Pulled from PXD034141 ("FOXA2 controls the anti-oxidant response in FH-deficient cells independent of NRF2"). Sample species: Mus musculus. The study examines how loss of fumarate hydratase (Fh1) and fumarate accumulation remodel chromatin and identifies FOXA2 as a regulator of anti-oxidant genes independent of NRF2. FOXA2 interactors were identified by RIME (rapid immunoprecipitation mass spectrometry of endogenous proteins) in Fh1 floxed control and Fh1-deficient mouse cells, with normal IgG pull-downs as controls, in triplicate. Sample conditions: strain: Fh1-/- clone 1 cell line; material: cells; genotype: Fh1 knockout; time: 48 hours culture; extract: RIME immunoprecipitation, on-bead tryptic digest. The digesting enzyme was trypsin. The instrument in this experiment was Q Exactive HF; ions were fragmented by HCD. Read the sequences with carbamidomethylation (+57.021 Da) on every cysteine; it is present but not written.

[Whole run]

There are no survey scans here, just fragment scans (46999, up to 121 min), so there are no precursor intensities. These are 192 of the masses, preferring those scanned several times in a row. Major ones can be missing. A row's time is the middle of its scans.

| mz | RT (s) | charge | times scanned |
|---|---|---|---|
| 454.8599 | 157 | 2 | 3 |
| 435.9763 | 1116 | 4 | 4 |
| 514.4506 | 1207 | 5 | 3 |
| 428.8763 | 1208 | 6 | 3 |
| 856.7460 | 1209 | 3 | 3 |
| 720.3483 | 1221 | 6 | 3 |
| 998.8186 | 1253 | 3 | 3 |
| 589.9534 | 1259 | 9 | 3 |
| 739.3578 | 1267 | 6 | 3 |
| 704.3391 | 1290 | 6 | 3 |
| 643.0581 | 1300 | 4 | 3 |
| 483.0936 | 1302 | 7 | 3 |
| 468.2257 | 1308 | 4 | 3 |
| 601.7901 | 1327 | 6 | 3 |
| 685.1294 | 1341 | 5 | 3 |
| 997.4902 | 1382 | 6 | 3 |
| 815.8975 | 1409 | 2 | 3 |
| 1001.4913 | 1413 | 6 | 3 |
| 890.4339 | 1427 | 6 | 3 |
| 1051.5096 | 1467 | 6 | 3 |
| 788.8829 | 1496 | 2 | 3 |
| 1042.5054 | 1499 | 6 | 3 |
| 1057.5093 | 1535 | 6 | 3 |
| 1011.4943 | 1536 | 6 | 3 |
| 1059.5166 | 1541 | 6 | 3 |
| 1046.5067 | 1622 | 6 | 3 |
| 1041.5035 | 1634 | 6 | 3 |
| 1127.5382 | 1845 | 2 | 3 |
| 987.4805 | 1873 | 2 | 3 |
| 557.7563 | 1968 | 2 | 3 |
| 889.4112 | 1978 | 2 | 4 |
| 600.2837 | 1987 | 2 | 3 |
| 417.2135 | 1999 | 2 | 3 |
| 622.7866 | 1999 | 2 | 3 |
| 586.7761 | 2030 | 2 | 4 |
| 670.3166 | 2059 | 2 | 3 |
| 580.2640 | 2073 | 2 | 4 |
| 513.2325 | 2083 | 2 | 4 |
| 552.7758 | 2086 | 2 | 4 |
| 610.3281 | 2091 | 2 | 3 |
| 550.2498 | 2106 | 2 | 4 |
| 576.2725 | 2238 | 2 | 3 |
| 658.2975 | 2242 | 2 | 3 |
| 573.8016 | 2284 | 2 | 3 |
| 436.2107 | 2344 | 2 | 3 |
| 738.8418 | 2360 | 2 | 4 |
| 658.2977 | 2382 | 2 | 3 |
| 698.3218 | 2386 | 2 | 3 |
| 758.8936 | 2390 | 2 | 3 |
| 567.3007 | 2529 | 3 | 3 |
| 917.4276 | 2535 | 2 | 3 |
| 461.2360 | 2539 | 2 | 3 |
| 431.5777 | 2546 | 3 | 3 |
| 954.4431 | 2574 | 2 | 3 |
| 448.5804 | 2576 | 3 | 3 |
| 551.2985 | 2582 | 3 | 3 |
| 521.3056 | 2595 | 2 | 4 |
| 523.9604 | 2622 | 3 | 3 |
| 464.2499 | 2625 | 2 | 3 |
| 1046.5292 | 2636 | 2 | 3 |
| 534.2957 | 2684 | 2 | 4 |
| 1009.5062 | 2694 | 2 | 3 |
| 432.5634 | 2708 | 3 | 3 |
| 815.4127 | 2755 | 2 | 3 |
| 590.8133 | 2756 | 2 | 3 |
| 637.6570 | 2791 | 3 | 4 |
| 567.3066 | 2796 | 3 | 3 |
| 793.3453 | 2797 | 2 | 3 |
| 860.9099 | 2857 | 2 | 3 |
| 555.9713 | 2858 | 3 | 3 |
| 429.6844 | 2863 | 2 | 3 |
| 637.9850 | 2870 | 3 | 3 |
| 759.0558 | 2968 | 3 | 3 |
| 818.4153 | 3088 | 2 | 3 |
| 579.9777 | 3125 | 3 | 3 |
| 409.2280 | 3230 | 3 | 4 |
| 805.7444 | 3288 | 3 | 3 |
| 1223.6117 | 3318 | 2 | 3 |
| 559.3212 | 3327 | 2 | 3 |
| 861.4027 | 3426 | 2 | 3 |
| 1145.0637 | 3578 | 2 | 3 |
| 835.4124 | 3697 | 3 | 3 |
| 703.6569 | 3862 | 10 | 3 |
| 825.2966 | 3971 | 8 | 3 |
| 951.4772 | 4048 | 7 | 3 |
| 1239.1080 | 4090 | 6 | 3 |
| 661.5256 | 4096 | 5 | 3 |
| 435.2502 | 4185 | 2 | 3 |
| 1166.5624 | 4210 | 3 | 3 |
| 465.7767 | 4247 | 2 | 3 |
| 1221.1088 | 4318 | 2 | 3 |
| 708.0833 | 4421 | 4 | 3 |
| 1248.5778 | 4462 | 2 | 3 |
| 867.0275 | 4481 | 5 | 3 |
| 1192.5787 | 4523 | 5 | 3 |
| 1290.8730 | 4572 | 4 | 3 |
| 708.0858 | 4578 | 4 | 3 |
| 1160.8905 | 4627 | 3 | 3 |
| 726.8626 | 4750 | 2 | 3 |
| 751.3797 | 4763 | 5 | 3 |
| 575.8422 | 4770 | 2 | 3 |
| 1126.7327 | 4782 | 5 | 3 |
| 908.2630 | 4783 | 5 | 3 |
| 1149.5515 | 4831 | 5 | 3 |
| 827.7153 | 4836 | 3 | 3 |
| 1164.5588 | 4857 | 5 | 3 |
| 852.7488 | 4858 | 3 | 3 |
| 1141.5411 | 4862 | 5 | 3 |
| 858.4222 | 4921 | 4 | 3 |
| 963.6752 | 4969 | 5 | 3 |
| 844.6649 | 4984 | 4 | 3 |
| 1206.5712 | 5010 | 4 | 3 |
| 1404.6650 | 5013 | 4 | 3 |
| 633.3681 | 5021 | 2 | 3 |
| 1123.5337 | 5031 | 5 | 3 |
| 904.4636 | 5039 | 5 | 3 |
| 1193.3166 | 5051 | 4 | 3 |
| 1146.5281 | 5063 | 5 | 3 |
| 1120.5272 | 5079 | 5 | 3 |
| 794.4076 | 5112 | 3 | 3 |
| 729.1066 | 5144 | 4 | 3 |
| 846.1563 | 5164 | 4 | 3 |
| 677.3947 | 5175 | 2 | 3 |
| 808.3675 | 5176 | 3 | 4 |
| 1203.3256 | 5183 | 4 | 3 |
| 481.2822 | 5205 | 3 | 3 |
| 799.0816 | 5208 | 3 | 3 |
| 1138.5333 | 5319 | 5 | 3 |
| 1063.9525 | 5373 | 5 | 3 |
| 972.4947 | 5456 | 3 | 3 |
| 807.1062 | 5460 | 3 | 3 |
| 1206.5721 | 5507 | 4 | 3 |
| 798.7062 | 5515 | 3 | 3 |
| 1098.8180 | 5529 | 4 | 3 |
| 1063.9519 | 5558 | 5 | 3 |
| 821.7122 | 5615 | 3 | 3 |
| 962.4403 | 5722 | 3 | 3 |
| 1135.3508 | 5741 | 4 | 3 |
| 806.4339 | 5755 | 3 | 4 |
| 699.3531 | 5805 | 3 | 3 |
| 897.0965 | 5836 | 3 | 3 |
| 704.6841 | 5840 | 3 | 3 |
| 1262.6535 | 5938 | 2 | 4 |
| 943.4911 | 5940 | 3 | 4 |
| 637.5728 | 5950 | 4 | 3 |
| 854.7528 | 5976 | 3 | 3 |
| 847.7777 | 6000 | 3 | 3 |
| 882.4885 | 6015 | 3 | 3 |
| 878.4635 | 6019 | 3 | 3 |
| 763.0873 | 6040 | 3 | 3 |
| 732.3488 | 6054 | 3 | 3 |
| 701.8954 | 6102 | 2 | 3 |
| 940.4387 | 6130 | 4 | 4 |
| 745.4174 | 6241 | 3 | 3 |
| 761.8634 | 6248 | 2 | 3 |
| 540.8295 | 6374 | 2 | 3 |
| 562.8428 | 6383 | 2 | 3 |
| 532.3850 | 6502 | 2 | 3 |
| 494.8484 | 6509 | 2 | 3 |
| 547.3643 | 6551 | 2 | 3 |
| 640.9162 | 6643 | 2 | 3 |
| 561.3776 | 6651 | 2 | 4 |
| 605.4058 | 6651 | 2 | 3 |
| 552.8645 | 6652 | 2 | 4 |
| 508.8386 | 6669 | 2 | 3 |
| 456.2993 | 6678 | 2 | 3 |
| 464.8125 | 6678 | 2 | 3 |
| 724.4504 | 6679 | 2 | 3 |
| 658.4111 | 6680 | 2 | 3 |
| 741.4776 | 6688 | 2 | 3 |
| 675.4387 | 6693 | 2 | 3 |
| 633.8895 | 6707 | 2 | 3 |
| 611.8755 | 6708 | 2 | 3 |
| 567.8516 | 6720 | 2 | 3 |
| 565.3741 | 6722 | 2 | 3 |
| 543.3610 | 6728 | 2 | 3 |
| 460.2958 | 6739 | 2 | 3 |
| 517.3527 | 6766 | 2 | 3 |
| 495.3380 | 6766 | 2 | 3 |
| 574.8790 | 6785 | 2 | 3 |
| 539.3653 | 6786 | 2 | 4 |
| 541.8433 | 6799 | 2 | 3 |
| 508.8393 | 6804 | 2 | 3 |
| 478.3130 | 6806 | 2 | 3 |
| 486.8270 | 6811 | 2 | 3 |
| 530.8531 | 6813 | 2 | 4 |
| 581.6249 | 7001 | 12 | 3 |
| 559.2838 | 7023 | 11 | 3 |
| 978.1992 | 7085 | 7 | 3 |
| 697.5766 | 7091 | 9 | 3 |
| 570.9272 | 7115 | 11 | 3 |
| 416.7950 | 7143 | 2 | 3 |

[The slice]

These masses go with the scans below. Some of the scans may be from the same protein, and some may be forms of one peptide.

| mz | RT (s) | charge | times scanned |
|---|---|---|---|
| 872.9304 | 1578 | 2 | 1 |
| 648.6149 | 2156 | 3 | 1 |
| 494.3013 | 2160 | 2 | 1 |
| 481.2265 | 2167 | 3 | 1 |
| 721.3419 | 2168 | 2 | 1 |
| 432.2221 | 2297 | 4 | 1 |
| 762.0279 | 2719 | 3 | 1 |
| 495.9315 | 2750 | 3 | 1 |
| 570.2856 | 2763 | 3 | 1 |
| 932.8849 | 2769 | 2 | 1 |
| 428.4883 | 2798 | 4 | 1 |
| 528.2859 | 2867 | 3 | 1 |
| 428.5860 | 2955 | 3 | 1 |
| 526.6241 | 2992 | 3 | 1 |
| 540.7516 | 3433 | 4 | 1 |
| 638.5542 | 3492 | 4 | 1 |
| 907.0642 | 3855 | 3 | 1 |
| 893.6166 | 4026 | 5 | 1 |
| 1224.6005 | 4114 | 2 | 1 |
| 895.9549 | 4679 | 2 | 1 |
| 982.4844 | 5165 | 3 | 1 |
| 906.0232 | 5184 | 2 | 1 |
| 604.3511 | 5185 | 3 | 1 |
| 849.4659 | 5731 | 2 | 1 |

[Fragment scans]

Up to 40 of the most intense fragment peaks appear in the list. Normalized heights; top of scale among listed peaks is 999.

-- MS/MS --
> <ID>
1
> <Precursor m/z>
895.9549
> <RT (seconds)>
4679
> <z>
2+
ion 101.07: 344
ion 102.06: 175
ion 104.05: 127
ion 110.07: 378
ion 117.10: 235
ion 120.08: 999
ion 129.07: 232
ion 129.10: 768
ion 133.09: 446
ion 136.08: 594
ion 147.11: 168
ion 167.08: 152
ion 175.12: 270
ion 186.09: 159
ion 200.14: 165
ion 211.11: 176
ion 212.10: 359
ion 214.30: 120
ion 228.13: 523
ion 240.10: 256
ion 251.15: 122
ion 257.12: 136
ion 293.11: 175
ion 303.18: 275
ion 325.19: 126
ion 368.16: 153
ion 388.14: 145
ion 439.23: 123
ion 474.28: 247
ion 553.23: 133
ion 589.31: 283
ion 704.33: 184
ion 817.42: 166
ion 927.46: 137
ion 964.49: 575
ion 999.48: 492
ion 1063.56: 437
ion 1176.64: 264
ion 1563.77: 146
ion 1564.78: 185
Candidate: VQSDGQIVFIDDWIR, probability 0.99
Labelled peaks: 120.08 [imm F], 964.49 [y7], 228.13 [b2], 1063.56 [y8], 101.07 [imm Q], 589.31 [y4], 175.12 [y1], 1176.64 [y9], 474.28 [y3], 1564.78 [y13 iso1], 704.33 [y5], 211.11 [b2-NH3], 817.42 [y6], 200.14 [a2], 1563.77 [y13], 388.14 [int(QSDG)]

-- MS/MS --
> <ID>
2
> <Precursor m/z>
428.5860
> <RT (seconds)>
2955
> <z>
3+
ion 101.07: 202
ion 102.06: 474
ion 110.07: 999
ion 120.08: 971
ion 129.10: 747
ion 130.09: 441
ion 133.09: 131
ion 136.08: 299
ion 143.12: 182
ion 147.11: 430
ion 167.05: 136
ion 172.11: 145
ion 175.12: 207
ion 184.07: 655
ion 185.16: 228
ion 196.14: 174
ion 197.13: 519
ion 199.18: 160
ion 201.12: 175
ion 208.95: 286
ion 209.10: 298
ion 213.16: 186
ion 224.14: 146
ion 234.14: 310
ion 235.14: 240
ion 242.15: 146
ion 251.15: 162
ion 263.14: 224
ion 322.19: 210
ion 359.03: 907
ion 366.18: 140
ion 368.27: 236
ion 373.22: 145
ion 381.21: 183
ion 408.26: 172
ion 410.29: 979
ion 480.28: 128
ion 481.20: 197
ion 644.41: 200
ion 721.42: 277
Candidate: QLIAHLQVFSK, probability 0.99
Labelled peaks: 110.07 [imm H], 120.08 [imm F], 129.10 [y1-H2O], 130.09 [y1-NH3], 147.11 [y1], 234.14 [y2], 721.42 [y6], 322.19 [int(IAH)], 101.07 [a1], 381.21 [y3], 408.26 [b4-H2O], 224.14 [b2-H2O], 242.15 [b2], 480.28 [y4]

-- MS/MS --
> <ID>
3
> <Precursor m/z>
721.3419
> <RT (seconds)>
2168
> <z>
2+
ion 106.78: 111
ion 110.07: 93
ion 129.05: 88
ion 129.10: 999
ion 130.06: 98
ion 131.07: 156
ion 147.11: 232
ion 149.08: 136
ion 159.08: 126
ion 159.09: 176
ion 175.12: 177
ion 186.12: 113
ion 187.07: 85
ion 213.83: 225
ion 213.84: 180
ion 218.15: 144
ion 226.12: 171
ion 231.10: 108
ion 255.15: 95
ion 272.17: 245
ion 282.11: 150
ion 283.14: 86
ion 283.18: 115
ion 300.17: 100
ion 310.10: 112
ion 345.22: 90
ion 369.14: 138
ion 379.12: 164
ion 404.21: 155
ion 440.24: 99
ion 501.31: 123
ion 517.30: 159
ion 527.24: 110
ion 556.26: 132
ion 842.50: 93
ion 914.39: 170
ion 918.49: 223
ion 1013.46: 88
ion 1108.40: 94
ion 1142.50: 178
Candidate: WLEVSEEEHQR, probability 0.99
Labelled peaks: 272.17 [a2], 1142.50 [y9], 175.12 [y1], 159.09 [imm W], 914.39 [y7], 300.17 [b2], 440.24 [y3], 110.07 [imm H], 1013.46 [y8]

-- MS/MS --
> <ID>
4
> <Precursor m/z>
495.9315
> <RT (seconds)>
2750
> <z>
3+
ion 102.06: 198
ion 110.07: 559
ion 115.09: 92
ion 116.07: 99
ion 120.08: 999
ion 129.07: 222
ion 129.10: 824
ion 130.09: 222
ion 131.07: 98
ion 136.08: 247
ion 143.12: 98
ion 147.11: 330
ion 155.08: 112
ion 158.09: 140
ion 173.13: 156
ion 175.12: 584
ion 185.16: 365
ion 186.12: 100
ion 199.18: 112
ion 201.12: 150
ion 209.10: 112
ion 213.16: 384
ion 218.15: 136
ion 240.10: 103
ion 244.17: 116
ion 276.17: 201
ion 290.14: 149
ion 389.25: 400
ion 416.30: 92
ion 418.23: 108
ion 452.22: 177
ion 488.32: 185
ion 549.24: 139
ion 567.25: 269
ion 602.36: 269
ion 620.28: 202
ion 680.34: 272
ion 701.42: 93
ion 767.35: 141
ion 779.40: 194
Candidate: EQTAHAFVNVLTR, probability 0.99
Labelled peaks: 120.08 [imm F], 175.12 [y1], 110.07 [imm H], 389.25 [y3], 213.16 [int(VL)], 185.16 [int(VL-CO)], 602.36 [y5], 567.25 [b5], 620.28 [b6-H2O], 276.17 [y2], 102.06 [a1], 488.32 [y4], 767.35 [b7-H2O], 158.09 [y1-NH3], 549.24 [b5-H2O], 209.10 [int(AH)], 240.10 [b2-H2O], 186.12 [y3-H2O++], 701.42 [y6]

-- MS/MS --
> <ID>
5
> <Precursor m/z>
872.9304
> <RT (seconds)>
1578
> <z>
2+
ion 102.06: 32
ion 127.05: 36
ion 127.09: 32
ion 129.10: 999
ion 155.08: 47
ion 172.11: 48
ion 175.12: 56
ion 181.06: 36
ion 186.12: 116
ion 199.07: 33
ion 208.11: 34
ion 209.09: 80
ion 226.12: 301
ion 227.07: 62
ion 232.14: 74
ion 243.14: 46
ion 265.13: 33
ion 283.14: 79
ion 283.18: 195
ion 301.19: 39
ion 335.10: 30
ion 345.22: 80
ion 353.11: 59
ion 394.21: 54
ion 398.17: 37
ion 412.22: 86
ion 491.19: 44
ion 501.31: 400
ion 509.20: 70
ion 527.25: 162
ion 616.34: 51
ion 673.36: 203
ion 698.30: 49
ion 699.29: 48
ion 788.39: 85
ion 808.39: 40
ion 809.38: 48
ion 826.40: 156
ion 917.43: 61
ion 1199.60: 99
Candidate: KGEPEREKPGVESM[+15.9949]R, probability 0.85
Labelled peaks: 826.40 [b7], 186.12 [b2], 412.22 [b4], 175.12 [y1], 394.21 [b4-H2O], 809.38 [b7-NH3], 808.39 [b7-H2O], 102.06 [imm E]

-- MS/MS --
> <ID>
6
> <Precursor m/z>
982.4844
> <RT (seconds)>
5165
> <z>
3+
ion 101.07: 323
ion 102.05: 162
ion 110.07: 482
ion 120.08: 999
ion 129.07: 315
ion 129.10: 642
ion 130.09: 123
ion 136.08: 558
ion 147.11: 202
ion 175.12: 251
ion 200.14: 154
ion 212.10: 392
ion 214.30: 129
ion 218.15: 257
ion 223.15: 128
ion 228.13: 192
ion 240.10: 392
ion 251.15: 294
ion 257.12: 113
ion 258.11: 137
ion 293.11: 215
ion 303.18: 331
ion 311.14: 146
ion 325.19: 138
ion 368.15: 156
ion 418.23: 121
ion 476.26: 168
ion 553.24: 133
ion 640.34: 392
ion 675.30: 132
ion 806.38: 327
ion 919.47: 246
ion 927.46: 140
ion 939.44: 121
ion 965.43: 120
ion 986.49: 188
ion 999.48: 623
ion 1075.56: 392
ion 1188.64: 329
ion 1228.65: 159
Candidate: HLEFLPDSFDAGSNQVLGVLSQDGIMR, probability 0.90
Labelled peaks: 120.08 [imm F], 110.07 [imm H], 640.34 [b5], 1075.56 [y10], 1188.64 [y11], 806.38 [y7], 101.07 [imm Q], 251.15 [b2], 175.12 [y1], 919.47 [y8], 476.26 [y4], 102.05 [imm E], 223.15 [a2]

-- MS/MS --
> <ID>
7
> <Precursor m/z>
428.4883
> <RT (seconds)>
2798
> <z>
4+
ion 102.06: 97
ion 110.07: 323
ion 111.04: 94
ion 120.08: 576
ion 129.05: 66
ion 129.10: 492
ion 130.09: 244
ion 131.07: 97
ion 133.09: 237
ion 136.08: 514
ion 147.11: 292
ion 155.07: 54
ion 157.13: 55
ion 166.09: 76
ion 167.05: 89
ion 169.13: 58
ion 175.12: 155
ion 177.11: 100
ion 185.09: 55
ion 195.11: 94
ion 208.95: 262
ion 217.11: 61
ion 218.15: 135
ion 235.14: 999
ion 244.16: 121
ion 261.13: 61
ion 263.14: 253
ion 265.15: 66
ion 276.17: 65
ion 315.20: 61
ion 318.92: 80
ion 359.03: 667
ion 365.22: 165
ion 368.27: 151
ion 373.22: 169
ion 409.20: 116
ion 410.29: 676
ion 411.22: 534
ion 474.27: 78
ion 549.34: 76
Candidate: KLSEHFHPSVALFAK, probability 0.90
Labelled peaks: 120.08 [imm F], 129.10 [y1-H2O], 110.07 [imm H], 147.11 [y1], 130.09 [y1-NH3], 365.22 [y3], 218.15 [y2], 102.06 [imm E], 549.34 [y5]

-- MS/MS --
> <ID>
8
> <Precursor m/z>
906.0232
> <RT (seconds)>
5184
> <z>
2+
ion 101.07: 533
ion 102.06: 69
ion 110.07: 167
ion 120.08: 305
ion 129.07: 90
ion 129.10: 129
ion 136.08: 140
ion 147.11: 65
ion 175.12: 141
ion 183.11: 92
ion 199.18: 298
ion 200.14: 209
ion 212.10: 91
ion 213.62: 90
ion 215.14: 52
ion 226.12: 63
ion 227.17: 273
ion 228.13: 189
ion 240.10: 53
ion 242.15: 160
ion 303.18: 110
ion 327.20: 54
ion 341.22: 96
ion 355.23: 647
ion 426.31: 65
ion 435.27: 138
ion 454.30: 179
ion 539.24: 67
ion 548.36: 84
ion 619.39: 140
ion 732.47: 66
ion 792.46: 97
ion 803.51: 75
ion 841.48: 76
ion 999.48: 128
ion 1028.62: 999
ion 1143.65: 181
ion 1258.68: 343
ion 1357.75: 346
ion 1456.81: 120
Candidate: LLQVVDDPQALAIFLR, probability 0.99
Labelled peaks: 1028.62 [y9], 355.23 [b3], 101.07 [imm Q], 1357.75 [y12], 1258.68 [y11], 120.08 [imm F], 199.18 [a2], 227.17 [b2], 200.14 [int(QV-CO)], 228.13 [int(QV)], 1143.65 [y10], 454.30 [b4], 242.15 [int(LQ)], 175.12 [y1], 619.39 [y5], 435.27 [y3], 1456.81 [y13], 341.22 [int(LQV)], 548.36 [y4], 803.51 [y7], 732.47 [y6], 426.31 [a4], 226.12 [int(PQ)], 327.20 [int(QVV)]

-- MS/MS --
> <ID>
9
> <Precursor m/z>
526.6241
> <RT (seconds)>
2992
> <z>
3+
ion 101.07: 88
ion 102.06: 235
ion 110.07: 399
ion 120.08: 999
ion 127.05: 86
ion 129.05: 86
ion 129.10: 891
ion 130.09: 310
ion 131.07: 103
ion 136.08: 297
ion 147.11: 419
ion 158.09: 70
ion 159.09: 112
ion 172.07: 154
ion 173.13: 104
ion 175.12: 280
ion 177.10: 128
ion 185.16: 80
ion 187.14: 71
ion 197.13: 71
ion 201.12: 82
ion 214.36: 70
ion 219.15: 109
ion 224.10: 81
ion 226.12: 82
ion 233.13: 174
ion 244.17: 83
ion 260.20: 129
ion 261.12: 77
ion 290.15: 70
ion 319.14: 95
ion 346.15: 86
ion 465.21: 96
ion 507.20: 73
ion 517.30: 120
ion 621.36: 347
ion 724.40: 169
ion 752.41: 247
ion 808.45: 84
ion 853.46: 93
Candidate: KPGLDGRTYSELLK at M+1, probability 0.75
Labelled peaks: 129.10 [y1-H2O], 147.11 [y1], 130.09 [y1-NH3], 136.08 [imm Y], 752.41 [y6], 102.06 [imm E], 724.40 [b7], 260.20 [y2], 853.46 [y7], 187.14 [y3++]

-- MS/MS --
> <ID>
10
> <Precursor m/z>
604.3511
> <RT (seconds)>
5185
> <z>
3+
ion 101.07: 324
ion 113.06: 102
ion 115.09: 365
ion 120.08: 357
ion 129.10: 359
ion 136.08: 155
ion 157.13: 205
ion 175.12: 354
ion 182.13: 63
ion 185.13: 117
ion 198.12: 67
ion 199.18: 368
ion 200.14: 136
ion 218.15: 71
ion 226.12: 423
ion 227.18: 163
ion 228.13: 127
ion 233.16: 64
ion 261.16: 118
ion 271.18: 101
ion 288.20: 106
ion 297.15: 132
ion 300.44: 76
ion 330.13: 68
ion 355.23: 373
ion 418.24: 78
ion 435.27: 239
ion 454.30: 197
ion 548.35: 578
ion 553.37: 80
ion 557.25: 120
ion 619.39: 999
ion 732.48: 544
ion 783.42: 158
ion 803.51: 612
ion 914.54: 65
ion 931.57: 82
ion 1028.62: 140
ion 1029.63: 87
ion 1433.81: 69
Same neutral mass as scan 8, at another charge and at about the same time. Recurring here: scan 8's b4, y1, y3, y4, y5, y6, y7 and y9.
Candidate: LLQVVDDPQALAIFLR, probability 0.99
Labelled peaks: 619.39 [y5], 803.51 [y7], 548.35 [y4], 732.48 [y6], 226.12 [int(PQ)], 355.23 [b3], 199.18 [a2], 120.08 [imm F], 175.12 [y1], 101.07 [imm Q], 435.27 [y3], 157.13 [int(AL-CO)], 454.30 [b4], 227.18 [b2], 783.42 [b7], 1028.62 [y9], 200.14 [int(QV-CO)], 297.15 [int(PQA)], 228.13 [int(QV)], 261.16 [int(IF)], 185.13 [int(AL)], 288.20 [y2], 271.18 [y2-NH3], 931.57 [y8], 553.37 [b5], 418.24 [y3-NH3], 330.13 [int(VDD)], 198.12 [int(PQ-CO)], 914.54 [y8-NH3], 233.16 [int(IF-CO)]

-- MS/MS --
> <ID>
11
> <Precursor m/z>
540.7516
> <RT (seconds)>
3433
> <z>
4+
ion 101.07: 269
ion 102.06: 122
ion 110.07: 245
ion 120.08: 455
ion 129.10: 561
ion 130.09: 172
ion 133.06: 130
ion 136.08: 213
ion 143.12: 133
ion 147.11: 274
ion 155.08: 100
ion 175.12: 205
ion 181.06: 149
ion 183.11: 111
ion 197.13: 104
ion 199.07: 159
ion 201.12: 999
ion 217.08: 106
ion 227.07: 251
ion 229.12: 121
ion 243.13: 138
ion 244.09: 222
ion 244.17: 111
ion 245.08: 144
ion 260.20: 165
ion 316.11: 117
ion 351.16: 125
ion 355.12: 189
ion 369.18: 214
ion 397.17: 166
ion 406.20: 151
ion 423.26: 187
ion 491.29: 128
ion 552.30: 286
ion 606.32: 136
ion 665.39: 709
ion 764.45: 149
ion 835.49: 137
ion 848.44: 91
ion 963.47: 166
Candidate: DLQDQLSEMHDELDSTKR, probability 0.90
Labelled peaks: 201.12 [a2], 101.07 [imm Q], 110.07 [imm H], 175.12 [y1], 963.47 [y8], 606.32 [y5], 491.29 [y4], 102.06 [imm E], 229.12 [b2], 848.44 [y7]

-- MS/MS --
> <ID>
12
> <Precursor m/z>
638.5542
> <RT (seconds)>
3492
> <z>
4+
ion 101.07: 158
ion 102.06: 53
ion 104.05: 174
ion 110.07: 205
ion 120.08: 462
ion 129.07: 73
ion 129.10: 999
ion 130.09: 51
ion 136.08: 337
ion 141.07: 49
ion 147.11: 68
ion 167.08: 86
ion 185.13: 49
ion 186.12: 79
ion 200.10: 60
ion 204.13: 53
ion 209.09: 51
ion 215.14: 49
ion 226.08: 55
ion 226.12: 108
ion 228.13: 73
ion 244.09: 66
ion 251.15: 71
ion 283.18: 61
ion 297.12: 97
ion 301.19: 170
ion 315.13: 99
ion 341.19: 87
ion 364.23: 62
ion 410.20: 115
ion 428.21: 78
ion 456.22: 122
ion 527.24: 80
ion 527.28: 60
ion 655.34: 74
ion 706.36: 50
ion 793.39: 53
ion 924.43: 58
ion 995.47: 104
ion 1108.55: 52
Candidate: ENALVQMADGSQAQLAMSHLN[+0.9840]GHK, probability 0.98
Labelled peaks: 129.10 [y1-H2O], 110.07 [imm H], 104.05 [imm M], 101.07 [imm Q], 456.22 [y4], 410.20 [b4-H2O], 995.47 [y9], 315.13 [b3], 297.12 [b3-H2O], 341.19 [y3], 428.21 [b4], 655.34 [b6], 147.11 [y1], 244.09 [b2], 527.28 [b5], 924.43 [y8], 226.08 [b2-H2O], 793.39 [y7], 102.06 [a1], 1108.55 [y10], 130.09 [y1-NH3], 706.36 [y6]

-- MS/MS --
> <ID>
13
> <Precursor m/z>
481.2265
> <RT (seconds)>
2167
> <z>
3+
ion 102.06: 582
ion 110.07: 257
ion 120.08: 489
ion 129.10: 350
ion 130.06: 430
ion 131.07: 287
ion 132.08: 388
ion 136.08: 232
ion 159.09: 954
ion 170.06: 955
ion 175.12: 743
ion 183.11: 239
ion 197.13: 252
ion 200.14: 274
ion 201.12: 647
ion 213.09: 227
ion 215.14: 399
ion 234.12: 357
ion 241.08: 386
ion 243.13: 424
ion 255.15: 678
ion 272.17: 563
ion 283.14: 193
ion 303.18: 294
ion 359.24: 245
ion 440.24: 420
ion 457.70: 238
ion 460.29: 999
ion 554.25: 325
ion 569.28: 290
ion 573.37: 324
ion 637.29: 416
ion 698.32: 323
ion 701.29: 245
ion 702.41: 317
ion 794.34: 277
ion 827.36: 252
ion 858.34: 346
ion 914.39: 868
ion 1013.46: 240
The same neutral mass as scan 3, at another charge and at about the same time. Recurring here: that scan's y1, y3, y7 and y8.
Candidate: WLEVSEEEHQR, probability 0.99
Labelled peaks: 159.09 [imm W], 914.39 [y7], 175.12 [y1], 102.06 [imm E], 272.17 [a2], 440.24 [y3], 698.32 [y5], 303.18 [y2], 569.28 [y4], 110.07 [imm H], 827.36 [y6], 1013.46 [y8], 457.70 [y7++]

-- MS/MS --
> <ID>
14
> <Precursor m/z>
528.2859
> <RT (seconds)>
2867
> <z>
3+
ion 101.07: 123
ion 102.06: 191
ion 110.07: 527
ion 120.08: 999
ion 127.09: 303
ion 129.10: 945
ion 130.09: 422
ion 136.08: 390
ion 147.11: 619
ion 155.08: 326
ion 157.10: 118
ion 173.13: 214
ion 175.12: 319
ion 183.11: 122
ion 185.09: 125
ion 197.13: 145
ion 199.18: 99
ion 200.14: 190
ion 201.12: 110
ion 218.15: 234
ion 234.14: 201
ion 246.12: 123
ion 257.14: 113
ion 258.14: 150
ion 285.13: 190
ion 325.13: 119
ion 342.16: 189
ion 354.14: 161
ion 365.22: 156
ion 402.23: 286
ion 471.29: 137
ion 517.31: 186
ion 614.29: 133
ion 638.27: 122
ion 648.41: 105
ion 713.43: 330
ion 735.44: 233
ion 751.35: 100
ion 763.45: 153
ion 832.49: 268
Against scan 7, this peptide measures about 128.09 Da lighter. The peaks in common include that scan's y1, y2 and y3.
Candidate: LSEHFHPSVALFAK, probability 0.99
Labelled peaks: 120.08 [imm F], 129.10 [y1-H2O], 147.11 [y1], 110.07 [imm H], 130.09 [y1-NH3], 832.49 [y8], 218.15 [y2], 735.44 [y7], 173.13 [a2], 102.06 [imm E], 285.13 [int(HF)], 200.14 [y2-H2O], 354.14 [int(SEH)], 365.22 [y3], 258.14 [int(SVA)], 614.29 [b5], 185.09 [int(PS)], 183.11 [y3++], 157.10 [int(PS-CO)], 257.14 [int(HF-CO)], 201.12 [b2], 648.41 [y6], 751.35 [b6]

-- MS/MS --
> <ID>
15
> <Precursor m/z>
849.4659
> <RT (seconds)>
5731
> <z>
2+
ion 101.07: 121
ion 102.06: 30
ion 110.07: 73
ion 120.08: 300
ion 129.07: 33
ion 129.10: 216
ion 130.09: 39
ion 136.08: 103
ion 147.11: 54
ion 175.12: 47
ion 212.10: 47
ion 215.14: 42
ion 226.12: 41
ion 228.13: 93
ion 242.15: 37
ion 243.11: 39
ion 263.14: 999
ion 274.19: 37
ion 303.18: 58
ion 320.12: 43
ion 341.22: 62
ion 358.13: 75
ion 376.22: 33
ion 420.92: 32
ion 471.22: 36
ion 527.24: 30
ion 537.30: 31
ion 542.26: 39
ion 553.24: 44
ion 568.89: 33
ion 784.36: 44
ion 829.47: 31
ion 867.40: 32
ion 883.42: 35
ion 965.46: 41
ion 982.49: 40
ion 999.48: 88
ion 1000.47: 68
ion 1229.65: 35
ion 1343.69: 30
Candidate: NDQLANQVVVQLLPF, probability 0.99
Labelled peaks: 263.14 [y2], 120.08 [imm F], 101.07 [imm Q], 228.13 [int(QV)], 358.13 [b3], 341.22 [int(VQL)], 784.36 [b7], 965.46 [b9-NH3], 982.49 [b9], 542.26 [b5], 243.11 [int(NQ)], 242.15 [int(QL)], 471.22 [b4], 883.42 [b8], 376.22 [y3]

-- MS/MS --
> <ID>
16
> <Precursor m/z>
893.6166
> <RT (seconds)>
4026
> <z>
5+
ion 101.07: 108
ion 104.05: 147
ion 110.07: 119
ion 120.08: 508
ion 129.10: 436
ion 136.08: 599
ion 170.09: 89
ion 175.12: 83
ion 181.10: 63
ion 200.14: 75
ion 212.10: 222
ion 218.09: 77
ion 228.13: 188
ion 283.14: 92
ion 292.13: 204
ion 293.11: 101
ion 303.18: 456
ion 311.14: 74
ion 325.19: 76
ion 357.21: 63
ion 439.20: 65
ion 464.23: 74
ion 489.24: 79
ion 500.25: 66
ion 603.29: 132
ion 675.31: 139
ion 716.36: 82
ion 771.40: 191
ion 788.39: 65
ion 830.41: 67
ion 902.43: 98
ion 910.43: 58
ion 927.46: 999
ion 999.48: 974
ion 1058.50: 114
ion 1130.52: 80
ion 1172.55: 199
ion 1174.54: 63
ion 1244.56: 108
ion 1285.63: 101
Candidate: unknown

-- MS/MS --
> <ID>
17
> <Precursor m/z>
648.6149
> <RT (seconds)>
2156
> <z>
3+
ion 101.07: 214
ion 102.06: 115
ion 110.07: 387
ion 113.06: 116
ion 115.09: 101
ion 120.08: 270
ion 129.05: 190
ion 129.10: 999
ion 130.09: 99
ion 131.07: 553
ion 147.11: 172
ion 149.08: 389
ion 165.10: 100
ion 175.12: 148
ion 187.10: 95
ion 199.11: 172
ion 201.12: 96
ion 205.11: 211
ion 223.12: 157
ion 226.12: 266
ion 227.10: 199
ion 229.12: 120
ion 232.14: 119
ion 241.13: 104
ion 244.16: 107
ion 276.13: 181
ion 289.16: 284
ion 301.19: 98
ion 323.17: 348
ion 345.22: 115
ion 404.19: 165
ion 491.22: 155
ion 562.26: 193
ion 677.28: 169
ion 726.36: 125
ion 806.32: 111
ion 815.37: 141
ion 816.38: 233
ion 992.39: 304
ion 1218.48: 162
Candidate: FQQPPQPEGEEDASDGGR, probability 0.99
Labelled peaks: 323.17 [int(QPP)], 992.39 [y10], 289.16 [y3], 120.08 [imm F], 101.07 [imm Q], 562.26 [y6], 276.13 [b2], 677.28 [y7], 404.19 [b3], 1218.48 [y12], 491.22 [y5], 175.12 [y1], 726.36 [b6], 232.14 [y2], 102.06 [imm E], 806.32 [y8]

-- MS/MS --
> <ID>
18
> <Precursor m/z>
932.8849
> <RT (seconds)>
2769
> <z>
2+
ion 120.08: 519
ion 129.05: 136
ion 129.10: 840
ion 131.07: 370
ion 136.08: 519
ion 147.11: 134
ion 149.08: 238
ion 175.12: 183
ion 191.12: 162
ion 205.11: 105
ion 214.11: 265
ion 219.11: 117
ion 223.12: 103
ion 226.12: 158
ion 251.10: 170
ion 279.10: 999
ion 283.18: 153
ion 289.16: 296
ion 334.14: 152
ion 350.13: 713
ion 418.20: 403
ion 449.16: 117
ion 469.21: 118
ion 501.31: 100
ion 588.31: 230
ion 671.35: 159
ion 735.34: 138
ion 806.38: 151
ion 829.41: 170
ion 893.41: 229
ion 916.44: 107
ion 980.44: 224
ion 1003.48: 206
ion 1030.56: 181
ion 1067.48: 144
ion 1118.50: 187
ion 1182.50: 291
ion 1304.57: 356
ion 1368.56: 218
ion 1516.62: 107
Candidate: YDAFGEDSSSAM[+15.9949]GIENR, probability 0.99
Labelled peaks: 279.10 [b2], 350.13 [b3], 136.08 [imm Y], 120.08 [imm F], 418.20 [y3], 1304.57 [y13-CH4SO], 289.16 [y2], 1182.50 [y11], 588.31 [y5], 893.41 [y8], 980.44 [y9], 1368.56 [y13], 1003.48 [y10-CH4SO], 1118.50 [y11-CH4SO], 175.12 [y1], 251.10 [a2], 829.41 [y8-CH4SO], 191.12 [int(AF-CO)], 671.35 [y6-CH4SO], 334.14 [int(DAF)], 806.38 [y7], 1067.48 [y10], 735.34 [y6], 219.11 [int(AF)], 449.16 [int(FGED)], 916.44 [y9-CH4SO]

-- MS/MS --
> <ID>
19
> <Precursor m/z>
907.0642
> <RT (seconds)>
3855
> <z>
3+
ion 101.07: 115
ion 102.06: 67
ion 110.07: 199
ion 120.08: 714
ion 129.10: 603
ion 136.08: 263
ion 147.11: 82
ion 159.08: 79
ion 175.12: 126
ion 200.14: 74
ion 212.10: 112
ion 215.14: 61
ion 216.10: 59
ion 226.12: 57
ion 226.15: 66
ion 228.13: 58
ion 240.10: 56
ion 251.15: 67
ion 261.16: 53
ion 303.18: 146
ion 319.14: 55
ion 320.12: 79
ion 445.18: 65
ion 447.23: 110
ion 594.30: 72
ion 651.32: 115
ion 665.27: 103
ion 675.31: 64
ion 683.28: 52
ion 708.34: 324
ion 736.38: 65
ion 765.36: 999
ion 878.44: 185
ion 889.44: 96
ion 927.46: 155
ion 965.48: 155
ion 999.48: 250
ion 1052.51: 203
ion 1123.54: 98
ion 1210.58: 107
Candidate: no peptide assigned

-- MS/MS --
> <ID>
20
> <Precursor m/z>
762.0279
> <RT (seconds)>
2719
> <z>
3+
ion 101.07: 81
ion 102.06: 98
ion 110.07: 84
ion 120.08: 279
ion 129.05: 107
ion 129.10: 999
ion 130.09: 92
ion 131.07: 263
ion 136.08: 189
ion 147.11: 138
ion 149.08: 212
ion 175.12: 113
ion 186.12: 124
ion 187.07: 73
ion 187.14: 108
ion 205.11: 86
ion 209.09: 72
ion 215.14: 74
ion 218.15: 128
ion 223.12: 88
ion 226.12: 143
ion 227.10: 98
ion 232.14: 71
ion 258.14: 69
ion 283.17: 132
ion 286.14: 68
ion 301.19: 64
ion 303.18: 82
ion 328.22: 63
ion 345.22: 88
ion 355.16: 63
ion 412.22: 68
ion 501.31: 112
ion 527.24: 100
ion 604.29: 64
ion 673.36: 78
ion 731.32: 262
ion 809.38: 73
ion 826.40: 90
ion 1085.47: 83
Candidate: EGVILTNENAASPEQPGDEDAK, probability 0.90
Labelled peaks: 129.10 [y1-H2O], 731.32 [y7], 147.11 [y1], 218.15 [y2], 102.06 [a1], 130.09 [y1-NH3], 1085.47 [y10], 101.07 [imm Q], 187.07 [b2], 258.14 [a3], 286.14 [b3]

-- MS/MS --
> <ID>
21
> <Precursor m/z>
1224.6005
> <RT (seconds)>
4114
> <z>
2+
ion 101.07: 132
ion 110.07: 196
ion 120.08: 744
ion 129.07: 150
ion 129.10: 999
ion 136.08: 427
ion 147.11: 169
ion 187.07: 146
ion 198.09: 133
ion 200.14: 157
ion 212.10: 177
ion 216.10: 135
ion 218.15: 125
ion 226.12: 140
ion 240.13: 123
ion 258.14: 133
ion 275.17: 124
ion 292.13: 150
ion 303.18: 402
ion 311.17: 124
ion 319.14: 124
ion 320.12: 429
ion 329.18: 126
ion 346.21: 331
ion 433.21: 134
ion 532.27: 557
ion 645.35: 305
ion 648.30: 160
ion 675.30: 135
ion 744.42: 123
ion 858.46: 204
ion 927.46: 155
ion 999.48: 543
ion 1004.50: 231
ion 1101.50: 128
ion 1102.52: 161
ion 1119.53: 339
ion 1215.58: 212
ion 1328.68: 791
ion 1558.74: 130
Candidate: QSLEEQKKLEGELTEEVEMAK, probability 0.25; alternatively QYLQLDPQTQDLMLNENLDR at M+1, probability 0.20
Labelled peaks (first sequence): 129.10 [y1-H2O], 858.46 [y15-H2O++], 147.11 [y1], 200.14 [y2-H2O], 927.46 [b16-H2O++], 216.10 [b2], 198.09 [b2-H2O], 101.07 [a1], 329.18 [b3], 218.15 [y2], 311.17 [b3-H2O]

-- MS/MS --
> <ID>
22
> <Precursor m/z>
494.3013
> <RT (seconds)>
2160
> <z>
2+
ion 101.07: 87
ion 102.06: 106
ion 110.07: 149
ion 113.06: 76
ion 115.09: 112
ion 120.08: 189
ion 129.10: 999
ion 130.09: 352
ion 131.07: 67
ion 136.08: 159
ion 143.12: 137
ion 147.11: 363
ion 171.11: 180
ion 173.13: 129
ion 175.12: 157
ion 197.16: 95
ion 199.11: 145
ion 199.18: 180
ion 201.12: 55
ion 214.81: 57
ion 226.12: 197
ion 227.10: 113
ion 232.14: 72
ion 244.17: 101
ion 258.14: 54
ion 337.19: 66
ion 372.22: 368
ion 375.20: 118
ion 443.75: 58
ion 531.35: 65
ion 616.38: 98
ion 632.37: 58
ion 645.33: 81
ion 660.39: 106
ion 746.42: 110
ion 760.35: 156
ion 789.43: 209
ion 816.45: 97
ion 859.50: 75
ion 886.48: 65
Candidate: KLNFLPQK, probability 0.99
Labelled peaks: 129.10 [y1-H2O], 372.22 [y3], 147.11 [y1], 130.09 [y1-NH3], 120.08 [imm F], 375.20 [int(LNF)], 746.42 [y6], 616.38 [b5], 101.07 [imm Q], 859.50 [y7], 632.37 [y5], 258.14 [y2-NH3]
Probable co-eluting peptide: TPEELSAIK/2 at m/z 494.27, with 199.11 [b2], 531.35 [y5], 660.39 [y6], 789.43 [y7], 886.48 [y8]

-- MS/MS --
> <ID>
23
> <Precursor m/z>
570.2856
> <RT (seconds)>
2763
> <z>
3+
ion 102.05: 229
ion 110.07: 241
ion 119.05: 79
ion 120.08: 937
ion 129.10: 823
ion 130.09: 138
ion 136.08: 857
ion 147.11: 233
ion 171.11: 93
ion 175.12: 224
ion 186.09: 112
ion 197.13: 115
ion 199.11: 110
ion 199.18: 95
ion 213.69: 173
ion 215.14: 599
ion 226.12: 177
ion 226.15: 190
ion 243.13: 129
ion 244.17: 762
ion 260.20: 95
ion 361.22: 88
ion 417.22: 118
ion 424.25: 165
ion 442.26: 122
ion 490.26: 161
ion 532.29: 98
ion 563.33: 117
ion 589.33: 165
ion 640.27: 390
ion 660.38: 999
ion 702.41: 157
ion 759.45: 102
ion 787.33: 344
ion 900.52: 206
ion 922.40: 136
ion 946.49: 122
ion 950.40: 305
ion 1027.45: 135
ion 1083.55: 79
Candidate: [-17.0265]-QRDQEFYVPYRPK, probability 0.99
Labelled peaks: 660.38 [y5], 120.08 [imm F], 136.08 [imm Y], 129.10 [y1-H2O], 244.17 [y2], 640.27 [b5], 787.33 [b6], 950.40 [b7], 147.11 [y1], 102.05 [imm E], 226.15 [y2-H2O], 130.09 [y1-NH3], 922.40 [a7], 417.22 [int(PYR)], 563.33 [y4], 197.13 [int(VP)], 759.45 [y6]

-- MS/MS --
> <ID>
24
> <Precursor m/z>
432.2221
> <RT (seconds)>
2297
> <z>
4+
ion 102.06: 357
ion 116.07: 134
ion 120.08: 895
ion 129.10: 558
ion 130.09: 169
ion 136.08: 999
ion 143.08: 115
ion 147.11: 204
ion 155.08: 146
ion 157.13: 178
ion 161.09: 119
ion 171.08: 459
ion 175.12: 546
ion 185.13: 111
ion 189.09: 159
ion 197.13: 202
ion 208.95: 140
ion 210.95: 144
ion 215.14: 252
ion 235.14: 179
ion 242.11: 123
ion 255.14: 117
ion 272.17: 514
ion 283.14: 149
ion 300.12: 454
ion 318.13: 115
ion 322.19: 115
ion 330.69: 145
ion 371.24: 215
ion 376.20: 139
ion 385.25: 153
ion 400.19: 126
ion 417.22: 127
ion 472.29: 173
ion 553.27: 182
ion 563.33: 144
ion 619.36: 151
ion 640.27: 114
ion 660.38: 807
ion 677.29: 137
Compared with scan 23, the neutral mass is about 17.02 Da heavier. Shared peaks include scan 23's y1, y4 and y5.
Candidate: QRDQEFYVPYRPK, probability 0.90
Labelled peaks: 136.08 [imm Y], 120.08 [imm F], 660.38 [y5], 129.10 [y1-H2O], 102.06 [imm E], 147.11 [y1], 130.09 [y1-NH3], 330.69 [y5++], 563.33 [y4], 417.22 [int(PYR)], 400.19 [b3], 640.27 [b5-NH3]

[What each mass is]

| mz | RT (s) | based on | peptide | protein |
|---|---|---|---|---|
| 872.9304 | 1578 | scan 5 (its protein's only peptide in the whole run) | KGEPEREKPGVESM[+15.9949]R | Nckap1 (rests on one peptide) |
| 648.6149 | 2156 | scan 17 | FQQPPQPEGEEDASDGGR | Nsun2 |
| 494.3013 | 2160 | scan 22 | KLNFLPQK | Bop1 |
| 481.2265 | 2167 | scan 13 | WLEVSEEEHQR | Bop1 |
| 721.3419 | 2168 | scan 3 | WLEVSEEEHQR | Bop1 |
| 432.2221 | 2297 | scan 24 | QRDQEFYVPYRPK | Ddx54 |
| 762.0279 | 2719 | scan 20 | EGVILTNENAASPEQPGDEDAK | Nsun2 |
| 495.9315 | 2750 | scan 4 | EQTAHAFVNVLTR | Fasn |
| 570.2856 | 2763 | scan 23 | [-17.0265]-QRDQEFYVPYRPK | Ddx54 |
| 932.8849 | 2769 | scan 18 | YDAFGEDSSSAM[+15.9949]GIENR | Nop58 |
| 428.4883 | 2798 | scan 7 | KLSEHFHPSVALFAK | Cebpz |
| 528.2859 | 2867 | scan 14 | LSEHFHPSVALFAK | Cebpz |
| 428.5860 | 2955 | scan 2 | QLIAHLQVFSK | Utp20 |
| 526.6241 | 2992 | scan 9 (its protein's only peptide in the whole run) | KPGLDGRTYSELLK at M+1 (uncertain) | Tpgs1, if the peptide is right (rests on one peptide) |
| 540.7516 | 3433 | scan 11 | DLQDQLSEMHDELDSTKR | Cgnl1 |
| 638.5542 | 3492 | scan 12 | ENALVQMADGSQAQLAMSHLN[+0.9840]GHK | Ptbp1 |
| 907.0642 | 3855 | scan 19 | unlabelled | - |
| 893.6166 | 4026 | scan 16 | unlabelled | - |
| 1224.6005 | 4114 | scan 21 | QSLEEQKKLEGELTEEVEMAK (only a guess) | - |
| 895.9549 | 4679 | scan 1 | VQSDGQIVFIDDWIR | Dhx9 |
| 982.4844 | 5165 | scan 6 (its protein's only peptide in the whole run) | HLEFLPDSFDAGSNQVLGVLSQDGIMR | Tbc1d31 (rests on one peptide) |
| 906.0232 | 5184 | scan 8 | LLQVVDDPQALAIFLR | Grwd1 |
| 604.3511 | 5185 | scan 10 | LLQVVDDPQALAIFLR | Grwd1 |
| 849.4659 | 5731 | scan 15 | NDQLANQVVVQLLPF | Heatr1 |

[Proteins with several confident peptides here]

- Scans 3, 13 and 22: 2 peptides of Ribosome biogenesis protein BOP1 (Bop1, P97452). These scans cover residues 325-332 and 501-511 of its 732 residues.
- Scans 7 and 14: 2 peptides of CCAAT/enhancer-binding protein zeta (Cebpz, P53569). These scans cover residues 719-733 of its 1052 residues.
- Scans 17 and 20: 2 peptides of RNA cytosine C(5)-methyltransferase NSUN2 (Nsun2, Q1HFZ0). These scans cover residues 10-27 and 712-733 of its 757 residues.